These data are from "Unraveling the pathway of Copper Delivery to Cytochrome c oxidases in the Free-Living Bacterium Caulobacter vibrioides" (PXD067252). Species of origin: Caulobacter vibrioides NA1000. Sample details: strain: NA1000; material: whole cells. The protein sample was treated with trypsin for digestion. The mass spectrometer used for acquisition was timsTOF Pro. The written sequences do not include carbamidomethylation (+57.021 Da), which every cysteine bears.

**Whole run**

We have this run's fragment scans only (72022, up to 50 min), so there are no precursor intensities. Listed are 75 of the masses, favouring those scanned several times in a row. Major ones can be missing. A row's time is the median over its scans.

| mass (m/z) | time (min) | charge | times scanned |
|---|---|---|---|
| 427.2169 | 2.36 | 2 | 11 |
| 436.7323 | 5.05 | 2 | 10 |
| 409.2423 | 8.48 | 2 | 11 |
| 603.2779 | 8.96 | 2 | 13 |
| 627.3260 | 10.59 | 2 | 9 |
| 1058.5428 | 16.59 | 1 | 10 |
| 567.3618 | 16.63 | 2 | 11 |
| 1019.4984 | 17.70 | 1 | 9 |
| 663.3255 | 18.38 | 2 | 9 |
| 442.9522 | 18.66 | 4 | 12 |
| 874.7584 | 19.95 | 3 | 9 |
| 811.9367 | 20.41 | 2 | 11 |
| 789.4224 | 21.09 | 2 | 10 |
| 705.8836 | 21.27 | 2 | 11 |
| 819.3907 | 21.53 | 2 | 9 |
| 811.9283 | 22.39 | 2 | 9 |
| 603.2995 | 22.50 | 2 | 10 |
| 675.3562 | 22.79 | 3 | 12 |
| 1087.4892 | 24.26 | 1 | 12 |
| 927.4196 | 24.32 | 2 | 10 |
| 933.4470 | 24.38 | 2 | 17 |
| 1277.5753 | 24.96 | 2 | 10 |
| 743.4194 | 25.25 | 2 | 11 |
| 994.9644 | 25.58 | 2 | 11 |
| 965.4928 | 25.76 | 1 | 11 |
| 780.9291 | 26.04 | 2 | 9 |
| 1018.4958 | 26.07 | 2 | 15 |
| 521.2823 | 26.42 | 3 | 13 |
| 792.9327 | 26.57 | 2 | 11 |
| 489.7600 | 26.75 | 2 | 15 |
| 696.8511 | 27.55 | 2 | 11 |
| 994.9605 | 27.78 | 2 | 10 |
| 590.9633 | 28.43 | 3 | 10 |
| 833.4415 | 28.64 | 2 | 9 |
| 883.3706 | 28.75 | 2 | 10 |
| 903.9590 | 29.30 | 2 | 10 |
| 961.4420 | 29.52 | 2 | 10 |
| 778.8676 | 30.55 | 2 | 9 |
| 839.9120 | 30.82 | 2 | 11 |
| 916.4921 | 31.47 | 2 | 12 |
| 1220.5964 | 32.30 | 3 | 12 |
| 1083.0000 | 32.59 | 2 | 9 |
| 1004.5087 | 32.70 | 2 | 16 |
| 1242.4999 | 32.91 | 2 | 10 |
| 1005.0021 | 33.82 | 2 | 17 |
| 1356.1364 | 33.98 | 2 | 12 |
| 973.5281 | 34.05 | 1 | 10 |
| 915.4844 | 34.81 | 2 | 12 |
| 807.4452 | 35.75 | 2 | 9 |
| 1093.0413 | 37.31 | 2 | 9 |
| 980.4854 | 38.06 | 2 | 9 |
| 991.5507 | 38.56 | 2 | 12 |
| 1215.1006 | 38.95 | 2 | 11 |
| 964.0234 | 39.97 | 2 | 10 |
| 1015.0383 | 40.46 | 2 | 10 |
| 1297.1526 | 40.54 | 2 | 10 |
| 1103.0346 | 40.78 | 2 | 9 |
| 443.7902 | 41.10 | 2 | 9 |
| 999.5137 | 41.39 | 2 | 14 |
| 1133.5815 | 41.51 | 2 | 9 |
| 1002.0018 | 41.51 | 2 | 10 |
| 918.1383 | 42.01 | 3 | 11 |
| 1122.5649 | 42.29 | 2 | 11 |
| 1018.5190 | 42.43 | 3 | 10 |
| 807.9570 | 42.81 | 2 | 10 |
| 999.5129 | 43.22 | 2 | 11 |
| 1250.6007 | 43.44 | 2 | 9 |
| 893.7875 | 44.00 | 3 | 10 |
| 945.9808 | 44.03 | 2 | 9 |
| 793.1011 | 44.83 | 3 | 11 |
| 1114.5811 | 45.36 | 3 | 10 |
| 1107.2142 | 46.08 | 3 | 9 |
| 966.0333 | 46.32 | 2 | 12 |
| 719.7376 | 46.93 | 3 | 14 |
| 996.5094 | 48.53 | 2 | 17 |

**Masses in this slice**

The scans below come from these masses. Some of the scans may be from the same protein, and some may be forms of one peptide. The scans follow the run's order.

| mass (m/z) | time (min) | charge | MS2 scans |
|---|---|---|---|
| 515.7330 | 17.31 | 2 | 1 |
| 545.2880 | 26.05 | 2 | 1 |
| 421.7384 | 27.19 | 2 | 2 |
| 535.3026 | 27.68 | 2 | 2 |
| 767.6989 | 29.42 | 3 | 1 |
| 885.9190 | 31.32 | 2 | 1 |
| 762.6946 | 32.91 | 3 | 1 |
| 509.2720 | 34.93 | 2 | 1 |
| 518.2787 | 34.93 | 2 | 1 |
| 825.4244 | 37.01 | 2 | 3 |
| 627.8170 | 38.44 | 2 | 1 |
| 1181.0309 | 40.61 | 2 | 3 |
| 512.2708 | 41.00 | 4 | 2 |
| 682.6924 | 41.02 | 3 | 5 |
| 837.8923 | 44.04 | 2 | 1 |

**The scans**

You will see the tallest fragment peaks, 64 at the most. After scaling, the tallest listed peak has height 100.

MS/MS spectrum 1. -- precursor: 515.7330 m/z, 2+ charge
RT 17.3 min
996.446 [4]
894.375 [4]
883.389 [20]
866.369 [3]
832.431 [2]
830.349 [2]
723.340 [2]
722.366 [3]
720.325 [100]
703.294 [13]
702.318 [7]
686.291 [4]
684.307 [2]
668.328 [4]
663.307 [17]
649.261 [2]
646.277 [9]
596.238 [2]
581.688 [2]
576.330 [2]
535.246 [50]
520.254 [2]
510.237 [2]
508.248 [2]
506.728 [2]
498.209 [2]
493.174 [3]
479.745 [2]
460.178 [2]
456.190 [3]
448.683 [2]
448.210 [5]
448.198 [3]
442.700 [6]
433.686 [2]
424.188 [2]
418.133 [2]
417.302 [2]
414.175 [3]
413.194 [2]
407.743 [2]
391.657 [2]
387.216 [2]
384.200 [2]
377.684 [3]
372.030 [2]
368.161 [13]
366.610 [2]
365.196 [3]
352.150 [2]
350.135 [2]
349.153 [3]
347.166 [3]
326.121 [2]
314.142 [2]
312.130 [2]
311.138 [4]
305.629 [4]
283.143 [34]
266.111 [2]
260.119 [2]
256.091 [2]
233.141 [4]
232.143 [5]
Sequence: FYGQSTDGR, 99%
Protein: LptC-related lipopolysaccharide assembly protein (CCNA_03716, A0A0H3CE40)
Fragment matches: 232.143 (y2), 283.143 (a2), 311.138 (b2), 347.166 (y3), 352.150 (y7-17^2), 368.161 (b3), 433.686 (y8-17^2), 448.210 (y4), 506.728 (parent-18^2), 535.246 (y5), 646.277 (y6-17), 663.307 (y6), 684.307 (b6), 702.318 (y7-18), 703.294 (y7-17), 720.325 (y7), 866.369 (y8-17), 883.389 (y8)

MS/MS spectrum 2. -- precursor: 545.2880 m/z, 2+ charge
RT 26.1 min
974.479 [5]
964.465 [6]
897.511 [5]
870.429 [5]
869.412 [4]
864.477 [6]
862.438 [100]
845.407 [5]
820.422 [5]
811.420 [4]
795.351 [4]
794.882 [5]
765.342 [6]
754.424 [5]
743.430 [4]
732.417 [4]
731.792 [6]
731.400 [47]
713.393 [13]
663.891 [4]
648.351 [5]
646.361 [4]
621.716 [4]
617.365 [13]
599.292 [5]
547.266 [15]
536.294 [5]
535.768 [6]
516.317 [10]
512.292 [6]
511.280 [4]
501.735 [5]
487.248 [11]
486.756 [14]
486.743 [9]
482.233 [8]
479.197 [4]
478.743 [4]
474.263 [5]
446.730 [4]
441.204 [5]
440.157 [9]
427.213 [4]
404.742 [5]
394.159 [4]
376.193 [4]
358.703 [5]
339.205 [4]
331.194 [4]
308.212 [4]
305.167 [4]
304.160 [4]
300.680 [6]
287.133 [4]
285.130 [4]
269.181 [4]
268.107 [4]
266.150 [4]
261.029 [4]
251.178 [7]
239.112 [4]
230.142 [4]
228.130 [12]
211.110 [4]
Sequence: VQMGGTLVER, 99%
Protein: AIM24 family protein (CCNA_01172, A0A0H3C5S8)
Fragment matches: 211.110 (b2-17), 287.133 (y2-17), 304.160 (y2), 486.756 (y9-18^2), 487.248 (y9-17^2), 516.317 (y4), 536.294 (parent-18^2), 617.365 (y5), 713.393 (y7-18), 731.400 (y7), 845.407 (y8-17), 862.438 (y8)

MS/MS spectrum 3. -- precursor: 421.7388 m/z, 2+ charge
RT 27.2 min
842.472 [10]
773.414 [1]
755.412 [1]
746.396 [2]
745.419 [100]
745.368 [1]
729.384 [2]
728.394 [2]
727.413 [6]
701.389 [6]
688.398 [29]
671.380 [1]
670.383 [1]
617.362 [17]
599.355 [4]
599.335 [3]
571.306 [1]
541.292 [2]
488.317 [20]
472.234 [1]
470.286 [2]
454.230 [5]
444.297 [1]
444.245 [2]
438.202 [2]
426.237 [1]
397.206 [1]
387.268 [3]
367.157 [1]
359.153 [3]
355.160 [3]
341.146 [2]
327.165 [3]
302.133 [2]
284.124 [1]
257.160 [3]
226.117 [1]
Sequence: PGAETLVR, 99%
Protein: Phosphoserine phosphatase (CCNA_02182, A0A0H3C974)
Fragment matches: 226.117 (b3), 257.160 (y2-17), 284.124 (int. AET-18), 302.133 (int. AET), 327.165 (a4), 355.160 (b4), 359.153 (int. GAET), 387.268 (y3), 438.202 (b5-18), 488.317 (y4), 599.355 (y5-18), 617.362 (y5), 670.383 (y6-18), 688.398 (y6), 727.413 (y7-18), 728.394 (y7-17), 745.419 (y7), 842.472 (parent)

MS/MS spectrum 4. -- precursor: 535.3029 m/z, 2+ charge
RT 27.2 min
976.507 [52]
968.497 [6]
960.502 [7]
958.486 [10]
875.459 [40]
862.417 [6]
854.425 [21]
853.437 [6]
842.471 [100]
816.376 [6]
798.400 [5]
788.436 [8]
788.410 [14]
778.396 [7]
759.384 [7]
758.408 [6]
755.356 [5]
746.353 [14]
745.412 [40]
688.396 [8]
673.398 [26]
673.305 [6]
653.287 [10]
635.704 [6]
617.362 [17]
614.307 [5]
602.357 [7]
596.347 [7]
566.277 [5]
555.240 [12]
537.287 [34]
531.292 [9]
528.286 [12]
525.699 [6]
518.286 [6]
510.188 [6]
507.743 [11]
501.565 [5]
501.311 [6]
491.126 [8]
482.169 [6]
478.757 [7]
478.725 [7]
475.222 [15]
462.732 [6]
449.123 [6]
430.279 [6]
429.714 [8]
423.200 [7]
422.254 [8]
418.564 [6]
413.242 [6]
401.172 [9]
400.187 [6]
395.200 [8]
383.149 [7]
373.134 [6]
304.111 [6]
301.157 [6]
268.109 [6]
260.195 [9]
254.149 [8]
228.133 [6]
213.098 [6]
Compared with scan 3, the neutral mass is about 227.13 Da heavier. Shared peaks include that scan's y5, y6 and y7.
Sequence: LNPGAETLVR, 99%
Protein: Phosphoserine phosphatase (CCNA_02182, A0A0H3C974)
Fragment matches: 228.133 (b2), 478.757 (y9^2), 617.362 (y5), 688.396 (y6), 745.412 (y7), 778.396 (b8-18), 842.471 (y8)

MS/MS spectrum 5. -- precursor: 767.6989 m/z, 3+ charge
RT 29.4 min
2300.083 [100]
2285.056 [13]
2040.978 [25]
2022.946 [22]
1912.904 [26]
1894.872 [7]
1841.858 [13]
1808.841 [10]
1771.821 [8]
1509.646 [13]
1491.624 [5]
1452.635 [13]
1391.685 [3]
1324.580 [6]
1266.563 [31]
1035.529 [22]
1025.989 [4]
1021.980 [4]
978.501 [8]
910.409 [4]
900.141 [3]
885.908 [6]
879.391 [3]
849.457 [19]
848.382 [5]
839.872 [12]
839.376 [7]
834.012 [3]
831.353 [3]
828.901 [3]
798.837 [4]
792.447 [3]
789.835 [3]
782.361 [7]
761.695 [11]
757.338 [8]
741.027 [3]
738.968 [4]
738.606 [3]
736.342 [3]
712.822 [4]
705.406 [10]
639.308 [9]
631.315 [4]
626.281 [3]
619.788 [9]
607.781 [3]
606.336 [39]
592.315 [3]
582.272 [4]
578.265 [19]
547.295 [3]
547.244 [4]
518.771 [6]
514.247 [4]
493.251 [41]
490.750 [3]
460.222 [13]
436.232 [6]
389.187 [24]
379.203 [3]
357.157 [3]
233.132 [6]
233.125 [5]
Sequence: M[+15.9949]LQAANHQGGNQGEGSVLGGFGR, 99%
Protein: AIM24 family protein (CCNA_01172, A0A0H3C5S8)
Fragment matches: 233.132 (a2), 379.203 (y3), 389.187 (b3), 436.232 (y4), 460.222 (b4), 493.251 (y5), 606.336 (y6), 639.308 (y13^2), 705.406 (y7), 761.695 (parent-18^3), 782.361 (b7), 789.835 (b16-18^2), 792.447 (y8), 798.837 (b16^2), 828.901 (y17^2), 839.376 (b17-18^2), 839.872 (b17-17^2), 848.382 (b17^2), 849.457 (y9), 885.908 (y18^2), 910.409 (b8), 978.501 (y10), 1035.529 (y11), 1266.563 (b12), 1391.685 (y15), 1452.635 (b14), 1491.624 (b15-18), 1509.646 (b15), 1808.841 (b18), 1841.858 (y19), 1894.872 (y20-18), 1912.904 (y20), 2022.946 (y21-18), 2040.978 (y21)

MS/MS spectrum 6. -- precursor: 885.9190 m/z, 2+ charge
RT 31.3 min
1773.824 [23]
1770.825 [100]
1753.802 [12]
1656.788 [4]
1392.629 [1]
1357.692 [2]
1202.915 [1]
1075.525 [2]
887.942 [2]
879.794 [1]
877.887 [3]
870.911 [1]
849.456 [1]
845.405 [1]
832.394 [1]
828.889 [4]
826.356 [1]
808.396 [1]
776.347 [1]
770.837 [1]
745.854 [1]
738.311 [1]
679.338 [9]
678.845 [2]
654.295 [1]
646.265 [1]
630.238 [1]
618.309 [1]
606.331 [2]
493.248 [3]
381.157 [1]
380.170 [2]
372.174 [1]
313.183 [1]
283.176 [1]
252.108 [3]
Relative to scan 5, the neutral mass is about 530.25 Da lighter. The peaks in common include scan 5's y5, y6, y9 and y17^2. Moved by the same mass: scan 5's b7 to 252.108 (b2 here).
Sequence: NHQGGNQGEGSVLGGFGR, 90%
Protein: AIM24 family protein (CCNA_01172, A0A0H3C5S8)
Fragment matches: 252.108 (b2), 380.170 (b3), 493.248 (y5), 606.331 (y6), 828.889 (y17^2), 849.456 (y9), 1392.629 (b15), 1656.788 (y17), 1770.825 (parent)

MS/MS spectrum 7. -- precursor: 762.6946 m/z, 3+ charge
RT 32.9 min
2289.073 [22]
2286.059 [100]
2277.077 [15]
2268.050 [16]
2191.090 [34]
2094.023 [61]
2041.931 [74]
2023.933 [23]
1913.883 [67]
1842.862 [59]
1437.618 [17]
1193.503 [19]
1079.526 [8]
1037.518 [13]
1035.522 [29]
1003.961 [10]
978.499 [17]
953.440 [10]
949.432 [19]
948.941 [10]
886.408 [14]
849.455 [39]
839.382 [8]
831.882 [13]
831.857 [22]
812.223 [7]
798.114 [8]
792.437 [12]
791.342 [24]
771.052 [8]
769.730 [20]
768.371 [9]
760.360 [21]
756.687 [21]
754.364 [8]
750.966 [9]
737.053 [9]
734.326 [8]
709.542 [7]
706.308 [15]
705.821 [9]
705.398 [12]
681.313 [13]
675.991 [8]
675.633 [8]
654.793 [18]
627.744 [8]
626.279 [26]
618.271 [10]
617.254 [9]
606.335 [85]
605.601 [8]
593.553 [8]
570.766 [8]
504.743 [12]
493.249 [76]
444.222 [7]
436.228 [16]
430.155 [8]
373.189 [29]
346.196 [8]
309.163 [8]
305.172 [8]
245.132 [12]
Sequence: MLQAAN[+0.9840]HQGGNQGEGSVLGGFGR, 40%; or MLQAANHQGGN[+0.9840]QGEGSVLGGFGR, 30%; or MLQAANHQGGNQ[+0.9840]GEGSVLGGFGR, 20%; or MLQAANHQ[+0.9840]GGNQGEGSVLGGFGR, 10%
The doubt is over which residue is modified.
Protein: AIM24 family protein (CCNA_01172, A0A0H3C5S8)
Fragment matches (top candidate): 245.132 (b2), 373.189 (b3), 436.228 (y4), 444.222 (b4), 493.249 (y5), 606.335 (y6), 626.279 (b12^2), 654.793 (b13^2), 705.398 (y7), 756.687 (parent-18^3), 760.360 (y16^2), 791.342 (b16^2), 792.437 (y8), 831.857 (b17-18^2), 849.455 (y9), 886.408 (y18^2), 948.941 (y20-17^2), 978.499 (y10), 1035.522 (y11), 1437.618 (b14), 1842.862 (y19), 1913.883 (y20), 2023.933 (y21-18), 2041.931 (y21), 2286.059 (parent)

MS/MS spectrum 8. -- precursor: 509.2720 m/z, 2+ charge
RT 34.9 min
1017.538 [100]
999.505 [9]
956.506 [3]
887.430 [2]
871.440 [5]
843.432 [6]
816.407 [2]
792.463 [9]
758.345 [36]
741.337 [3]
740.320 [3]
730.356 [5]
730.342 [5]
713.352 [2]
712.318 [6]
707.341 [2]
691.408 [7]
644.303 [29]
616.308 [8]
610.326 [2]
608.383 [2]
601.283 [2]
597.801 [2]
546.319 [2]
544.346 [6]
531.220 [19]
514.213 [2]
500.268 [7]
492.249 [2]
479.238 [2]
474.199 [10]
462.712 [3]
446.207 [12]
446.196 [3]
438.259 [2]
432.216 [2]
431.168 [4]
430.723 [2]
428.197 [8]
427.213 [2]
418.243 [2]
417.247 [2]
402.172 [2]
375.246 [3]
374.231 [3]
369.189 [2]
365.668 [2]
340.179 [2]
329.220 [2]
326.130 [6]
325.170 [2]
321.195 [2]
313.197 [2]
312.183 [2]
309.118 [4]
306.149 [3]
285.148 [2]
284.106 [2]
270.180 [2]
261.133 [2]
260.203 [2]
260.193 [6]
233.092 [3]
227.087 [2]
Sequence: QD[-18.0106]TFGLNLK, 85%
Protein: LptC-related lipopolysaccharide assembly protein (CCNA_03716, A0A0H3CE40)
Fragment matches: 260.193 (y2), 309.118 (b3-18), 474.199 (b4), 500.268 (parent-18^2), 531.220 (b5), 544.346 (y5), 616.308 (a6), 644.303 (b6), 691.408 (y6), 730.356 (a7), 758.345 (b7), 792.463 (y7), 843.432 (a8), 871.440 (b8), 1017.538 (parent)

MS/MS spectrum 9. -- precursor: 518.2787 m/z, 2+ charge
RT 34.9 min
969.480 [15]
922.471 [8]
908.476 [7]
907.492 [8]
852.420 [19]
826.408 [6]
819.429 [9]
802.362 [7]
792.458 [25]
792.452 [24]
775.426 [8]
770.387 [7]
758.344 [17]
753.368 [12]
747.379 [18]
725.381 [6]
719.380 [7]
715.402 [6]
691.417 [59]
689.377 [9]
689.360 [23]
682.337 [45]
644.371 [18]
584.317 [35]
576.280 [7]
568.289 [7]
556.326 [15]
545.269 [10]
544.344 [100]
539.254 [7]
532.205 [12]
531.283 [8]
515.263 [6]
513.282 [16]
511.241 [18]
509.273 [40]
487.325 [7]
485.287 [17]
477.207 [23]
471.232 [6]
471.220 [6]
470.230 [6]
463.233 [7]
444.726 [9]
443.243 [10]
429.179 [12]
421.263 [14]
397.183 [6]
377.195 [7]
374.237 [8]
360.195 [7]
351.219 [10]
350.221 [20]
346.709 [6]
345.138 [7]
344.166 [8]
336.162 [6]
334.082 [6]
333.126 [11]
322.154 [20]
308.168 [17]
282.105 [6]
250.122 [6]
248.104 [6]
Compared with scan 8, the neutral mass is about 18.01 Da heavier. Recurring here: that scan's y5, y6 and y7.
Sequence: QDTFGLNLK, 99%
Protein: LptC-related lipopolysaccharide assembly protein (CCNA_03716, A0A0H3CE40)
Fragment matches: 345.138 (b3), 374.237 (y3), 487.325 (y4), 509.273 (parent-18^2), 532.205 (b5-17), 544.344 (y5), 691.417 (y6), 758.344 (b7-18), 775.426 (y7-17), 792.458 (y7), 907.492 (y8)

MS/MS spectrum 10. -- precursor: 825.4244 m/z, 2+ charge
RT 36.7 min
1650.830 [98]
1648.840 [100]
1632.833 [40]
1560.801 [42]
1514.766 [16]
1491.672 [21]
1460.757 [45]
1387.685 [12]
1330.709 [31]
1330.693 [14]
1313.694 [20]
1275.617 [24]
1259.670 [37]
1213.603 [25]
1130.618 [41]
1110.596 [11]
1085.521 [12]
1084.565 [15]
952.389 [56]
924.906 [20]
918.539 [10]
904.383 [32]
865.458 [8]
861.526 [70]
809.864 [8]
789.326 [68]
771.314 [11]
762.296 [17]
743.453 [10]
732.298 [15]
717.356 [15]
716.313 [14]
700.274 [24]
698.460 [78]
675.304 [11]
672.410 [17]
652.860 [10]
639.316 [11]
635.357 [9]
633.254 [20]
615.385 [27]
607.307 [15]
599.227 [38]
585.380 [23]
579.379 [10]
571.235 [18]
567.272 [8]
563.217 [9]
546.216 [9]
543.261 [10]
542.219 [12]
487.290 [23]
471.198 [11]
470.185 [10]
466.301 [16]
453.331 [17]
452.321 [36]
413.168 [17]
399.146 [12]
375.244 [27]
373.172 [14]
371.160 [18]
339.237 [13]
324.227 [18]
Sequence: FVKPLLYGPDEAETA, 99%
Protein: Uncharacterized protein (CCNA_03488, A0A0H3CCE4)
Fragment matches: 324.227 (int. PLL), 339.237 (int. KPL), 373.172 (y4-18), 375.244 (b3), 413.168 (int. PDEA), 452.321 (int. KPLL), 487.290 (int. PLLY), 585.380 (b5), 698.460 (b6), 732.298 (y7), 771.314 (y8-18), 789.326 (y8), 861.526 (b7), 918.539 (b8), 952.389 (y9), 1130.618 (b10), 1259.670 (b11), 1275.617 (y12), 1313.694 (b12-17), 1330.709 (b12), 1560.801 (b14)

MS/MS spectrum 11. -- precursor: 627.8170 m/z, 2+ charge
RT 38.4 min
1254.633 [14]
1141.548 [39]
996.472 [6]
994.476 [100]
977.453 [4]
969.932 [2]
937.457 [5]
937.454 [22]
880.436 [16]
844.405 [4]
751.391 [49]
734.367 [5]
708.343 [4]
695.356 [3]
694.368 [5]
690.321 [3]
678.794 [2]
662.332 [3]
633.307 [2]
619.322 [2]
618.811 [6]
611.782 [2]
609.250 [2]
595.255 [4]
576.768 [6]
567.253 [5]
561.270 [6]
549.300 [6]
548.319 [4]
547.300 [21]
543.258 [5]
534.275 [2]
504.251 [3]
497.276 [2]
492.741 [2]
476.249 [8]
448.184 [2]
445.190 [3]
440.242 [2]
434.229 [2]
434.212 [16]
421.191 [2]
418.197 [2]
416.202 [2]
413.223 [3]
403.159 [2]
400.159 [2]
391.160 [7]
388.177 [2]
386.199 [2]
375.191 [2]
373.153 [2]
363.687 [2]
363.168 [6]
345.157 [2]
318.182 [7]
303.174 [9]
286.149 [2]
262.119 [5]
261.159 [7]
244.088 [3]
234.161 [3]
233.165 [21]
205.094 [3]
Sequence: LFGGEGFIMQR, 99%
Protein: AIM24 family protein (CCNA_01172, A0A0H3C5S8)
Fragment matches: 233.165 (a2), 261.159 (b2), 262.119 (int. FGG), 286.149 (y2-17), 303.174 (y2), 318.182 (b3), 391.160 (int. FGGE), 434.212 (y3), 476.249 (a5), 504.251 (b5), 543.258 (b6-18), 547.300 (y4), 561.270 (b6), 618.811 (parent-18^2), 690.321 (b7-18), 694.368 (y5), 708.343 (b7), 734.367 (y6-17), 751.391 (y6), 880.436 (y7), 937.457 (y8), 977.453 (y9-17), 994.476 (y9), 1141.548 (y10), 1254.633 (parent)

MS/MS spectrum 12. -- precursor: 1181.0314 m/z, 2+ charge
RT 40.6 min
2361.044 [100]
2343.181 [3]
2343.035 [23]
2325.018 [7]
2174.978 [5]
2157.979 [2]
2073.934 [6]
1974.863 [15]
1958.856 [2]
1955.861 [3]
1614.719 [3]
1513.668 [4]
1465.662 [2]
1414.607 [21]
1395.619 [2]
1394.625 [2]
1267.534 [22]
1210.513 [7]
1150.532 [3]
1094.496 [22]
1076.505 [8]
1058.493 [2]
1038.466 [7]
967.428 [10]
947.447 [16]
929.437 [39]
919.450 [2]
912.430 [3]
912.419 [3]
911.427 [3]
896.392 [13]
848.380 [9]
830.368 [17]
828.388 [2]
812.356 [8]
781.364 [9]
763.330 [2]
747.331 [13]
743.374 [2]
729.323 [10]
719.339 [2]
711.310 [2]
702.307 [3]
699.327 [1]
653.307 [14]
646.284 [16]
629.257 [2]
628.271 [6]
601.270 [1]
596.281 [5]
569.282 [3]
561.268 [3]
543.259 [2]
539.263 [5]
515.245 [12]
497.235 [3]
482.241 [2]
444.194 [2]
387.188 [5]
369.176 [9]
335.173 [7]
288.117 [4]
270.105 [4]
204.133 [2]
Sequence: DATVQMTTVFGDGAADQGGGFMGK, 99%
Protein: AIM24 family protein (CCNA_01172, A0A0H3C5S8)
Fragment matches: 204.133 (y2), 270.105 (b3-18), 288.117 (b3), 335.173 (y3), 369.176 (b4-18), 387.188 (b4), 482.241 (y4), 497.235 (b5-18), 515.245 (b5), 539.263 (y5), 596.281 (y6), 628.271 (b6-18), 629.257 (b6-17), 646.284 (b6), 653.307 (y7), 719.339 (a7), 729.323 (b7-18), 747.331 (b7), 781.364 (y8), 830.368 (b8-18), 848.380 (b8), 896.392 (y9), 919.450 (a9), 929.437 (b9-18), 947.447 (b9), 967.428 (y10), 1038.466 (y11), 1076.505 (b10-18), 1210.513 (y13), 1267.534 (y14), 1394.625 (b14), 1395.619 (b14 isotope), 1414.607 (y15), 1465.662 (b15), 1513.668 (y16), 1614.719 (y17), 1974.863 (y20), 2073.934 (y21), 2174.978 (y22), 2361.044 (parent)

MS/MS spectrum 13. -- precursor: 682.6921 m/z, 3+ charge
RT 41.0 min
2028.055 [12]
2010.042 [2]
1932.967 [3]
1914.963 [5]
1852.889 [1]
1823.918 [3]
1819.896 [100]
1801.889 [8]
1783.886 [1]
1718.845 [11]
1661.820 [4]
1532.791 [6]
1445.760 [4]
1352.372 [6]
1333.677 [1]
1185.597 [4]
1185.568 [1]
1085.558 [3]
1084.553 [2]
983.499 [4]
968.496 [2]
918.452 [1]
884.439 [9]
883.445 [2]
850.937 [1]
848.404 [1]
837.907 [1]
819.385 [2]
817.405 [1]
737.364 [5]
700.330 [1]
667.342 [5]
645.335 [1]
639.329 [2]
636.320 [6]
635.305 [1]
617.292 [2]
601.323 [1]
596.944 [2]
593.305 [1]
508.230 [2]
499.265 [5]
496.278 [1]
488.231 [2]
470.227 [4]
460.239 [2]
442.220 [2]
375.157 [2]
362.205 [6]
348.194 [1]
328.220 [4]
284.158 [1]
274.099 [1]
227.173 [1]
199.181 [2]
Sequence: LITGESLFTTVFTHHGTGK, 99%
Protein: AIM24 family protein (CCNA_01172, A0A0H3C5S8)
Fragment matches: 199.181 (a2), 227.173 (b2), 328.220 (b3), 348.194 (int. SLF), 362.205 (y4), 496.278 (b5-18), 499.265 (y5), 593.305 (y11^2), 601.323 (b6), 636.320 (y6), 737.364 (y7), 850.937 (y16-18^2), 884.439 (y8), 983.499 (y9), 1084.553 (y10), 1185.597 (y11), 1445.760 (y13), 1532.791 (y14), 1661.820 (y15), 1718.845 (y16), 1801.889 (y17-18), 1819.896 (y17), 1914.963 (y18-18), 1932.967 (y18)

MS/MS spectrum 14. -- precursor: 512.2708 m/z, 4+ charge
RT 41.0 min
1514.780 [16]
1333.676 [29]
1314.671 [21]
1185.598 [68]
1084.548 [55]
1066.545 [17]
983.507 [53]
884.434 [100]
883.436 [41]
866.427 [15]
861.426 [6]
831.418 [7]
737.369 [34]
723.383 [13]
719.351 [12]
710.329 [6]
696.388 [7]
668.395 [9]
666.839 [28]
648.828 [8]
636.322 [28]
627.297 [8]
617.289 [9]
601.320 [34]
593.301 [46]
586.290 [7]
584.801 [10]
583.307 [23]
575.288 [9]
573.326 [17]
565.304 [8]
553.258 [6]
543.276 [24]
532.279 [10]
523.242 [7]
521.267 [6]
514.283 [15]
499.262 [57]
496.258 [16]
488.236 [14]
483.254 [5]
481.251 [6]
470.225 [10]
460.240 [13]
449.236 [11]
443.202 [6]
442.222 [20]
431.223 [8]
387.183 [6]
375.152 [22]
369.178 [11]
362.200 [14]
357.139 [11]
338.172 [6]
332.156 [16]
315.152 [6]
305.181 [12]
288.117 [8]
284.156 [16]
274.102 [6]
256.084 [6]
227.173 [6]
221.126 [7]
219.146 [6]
The same neutral mass as scan 13, in a different charge state and at about the same time. The peaks in common include scan 13's y5, y6, y7, y8, y9, y10, y11 and y11^2.
Sequence: LITGESLFTTVFTHHGTGK, 99%
Protein: AIM24 family protein (CCNA_01172, A0A0H3C5S8)
Fragment matches: 227.173 (b2), 274.102 (int. GES), 288.117 (int. TGE), 305.181 (y3), 362.200 (y4), 375.152 (int. TGES), 449.236 (int. SLFT), 481.251 (y5-18), 483.254 (y9-18^2), 499.262 (y5), 514.283 (b5), 523.242 (int. FTHH), 573.326 (a6), 583.307 (b6-18), 584.801 (y11-17^2), 593.301 (y11^2), 601.320 (b6), 636.322 (y6), 666.839 (y12^2), 696.388 (b7-18), 719.351 (y7-18), 723.383 (y13^2), 737.369 (y7), 831.418 (y15^2), 866.427 (y8-18), 884.434 (y8), 983.507 (y9), 1066.545 (y10-18), 1084.548 (y10), 1185.598 (y11), 1314.671 (y12-18), 1514.780 (y14-18)

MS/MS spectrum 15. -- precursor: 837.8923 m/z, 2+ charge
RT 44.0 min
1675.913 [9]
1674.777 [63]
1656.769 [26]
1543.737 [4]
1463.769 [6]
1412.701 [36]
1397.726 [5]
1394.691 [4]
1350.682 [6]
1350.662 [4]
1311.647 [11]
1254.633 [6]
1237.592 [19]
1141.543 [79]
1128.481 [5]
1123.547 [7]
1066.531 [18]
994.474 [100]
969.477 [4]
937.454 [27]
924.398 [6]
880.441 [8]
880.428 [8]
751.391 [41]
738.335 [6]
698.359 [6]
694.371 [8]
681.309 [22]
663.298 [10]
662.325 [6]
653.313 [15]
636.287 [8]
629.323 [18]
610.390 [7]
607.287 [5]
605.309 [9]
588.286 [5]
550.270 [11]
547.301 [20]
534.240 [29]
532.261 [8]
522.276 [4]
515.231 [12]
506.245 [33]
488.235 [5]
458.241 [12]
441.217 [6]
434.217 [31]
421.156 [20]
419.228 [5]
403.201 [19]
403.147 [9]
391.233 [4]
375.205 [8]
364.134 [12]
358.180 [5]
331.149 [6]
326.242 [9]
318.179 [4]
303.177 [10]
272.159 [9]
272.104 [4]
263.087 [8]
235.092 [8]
Relative to scan 11, the neutral mass is about 420.15 Da heavier. The peaks in common include that scan's y3, y4, y5, y6, y7, y8, y9 and y10. Shifted by that mass: that scan's b2 to 681.309 (b6 here), b3 to 738.335 (b7 here), b5 to 924.398 (b9 here), b7 to 1128.481 (b11 here).
Sequence: MMTGLFGGEGFIMQR, 99%
Protein: AIM24 family protein (CCNA_01172, A0A0H3C5S8)
Fragment matches: 235.092 (a2), 263.087 (b2), 272.159 (int. TGL), 303.177 (y2), 318.179 (int. GLF), 364.134 (b3), 375.205 (int. GLFG), 403.147 (b4-18), 403.201 (int. MTGL), 419.228 (int. TGLF), 421.156 (b4), 434.217 (y3), 506.245 (a5), 534.240 (b5), 547.301 (y4), 653.313 (a6), 663.298 (b6-18), 681.309 (b6), 694.371 (y5), 738.335 (b7), 751.391 (y6), 880.441 (y7), 924.398 (b9), 937.454 (y8), 994.474 (y9), 1128.481 (b11), 1141.543 (y10), 1237.592 (y11-17), 1254.633 (y11), 1311.647 (y12), 1394.691 (y13-18), 1412.701 (y13), 1543.737 (y14), 1674.777 (parent)
Likely interfering peptide: VLLIGGGPPGWPEDLR (2+), giving 326.242 (b3), 610.390 (b7), 629.323 (y5), 969.477 (y8), 1066.531 (y9), 1123.547 (y10), 1350.682 (y13), 1463.769 (y14)

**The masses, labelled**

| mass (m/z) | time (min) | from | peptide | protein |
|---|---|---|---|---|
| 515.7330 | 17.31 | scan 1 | FYGQSTDGR | LptC-related lipopolysaccharide assembly protein (A0A0H3CE40) |
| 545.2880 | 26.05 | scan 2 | VQMGGTLVER | AIM24 family protein (A0A0H3C5S8) |
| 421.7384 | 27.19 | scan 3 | PGAETLVR | Phosphoserine phosphatase (A0A0H3C974) |
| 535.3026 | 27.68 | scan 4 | LNPGAETLVR | Phosphoserine phosphatase (A0A0H3C974) |
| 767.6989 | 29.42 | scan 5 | M[+15.9949]LQAANHQGGNQGEGSVLGGFGR | AIM24 family protein (A0A0H3C5S8) |
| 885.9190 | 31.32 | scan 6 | NHQGGNQGEGSVLGGFGR | AIM24 family protein (A0A0H3C5S8) |
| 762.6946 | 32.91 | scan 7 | MLQAAN[+0.9840]HQGGNQGEGSVLGGFGR (site uncertain) | AIM24 family protein (A0A0H3C5S8) |
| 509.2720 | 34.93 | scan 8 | QD[-18.0106]TFGLNLK | LptC-related lipopolysaccharide assembly protein (A0A0H3CE40) |
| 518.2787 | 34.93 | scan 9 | QDTFGLNLK | LptC-related lipopolysaccharide assembly protein (A0A0H3CE40) |
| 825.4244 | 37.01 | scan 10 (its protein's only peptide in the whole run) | FVKPLLYGPDEAETA | Uncharacterized protein (A0A0H3CCE4) (rests on one peptide) |
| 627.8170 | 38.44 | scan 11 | LFGGEGFIMQR | AIM24 family protein (A0A0H3C5S8) |
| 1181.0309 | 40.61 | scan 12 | DATVQMTTVFGDGAADQGGGFMGK | AIM24 family protein (A0A0H3C5S8) |
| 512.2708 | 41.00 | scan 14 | LITGESLFTTVFTHHGTGK | AIM24 family protein (A0A0H3C5S8) |
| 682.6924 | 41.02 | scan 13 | LITGESLFTTVFTHHGTGK | AIM24 family protein (A0A0H3C5S8) |
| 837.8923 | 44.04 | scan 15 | MMTGLFGGEGFIMQR | AIM24 family protein (A0A0H3C5S8) |

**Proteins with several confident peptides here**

- Scans 1, 8 and 9: 2 peptides of LptC-related lipopolysaccharide assembly protein (CCNA_03716, A0A0H3CE40). These scans cover residues 88-96 and 143-151 of its 220 residues.
- Scans 2, 5, 6, 7, 11, 12, 13, 14 and 15: 7 peptides of AIM24 family protein (CCNA_01172, A0A0H3C5S8). These scans cover residues 56-79, 87-105, 154-168, 177-186 and 253-275 of its 280 residues.
- Scans 3 and 4: 2 peptides of Phosphoserine phosphatase (CCNA_02182, A0A0H3C974). These scans cover residues 150-159 of its 292 residues.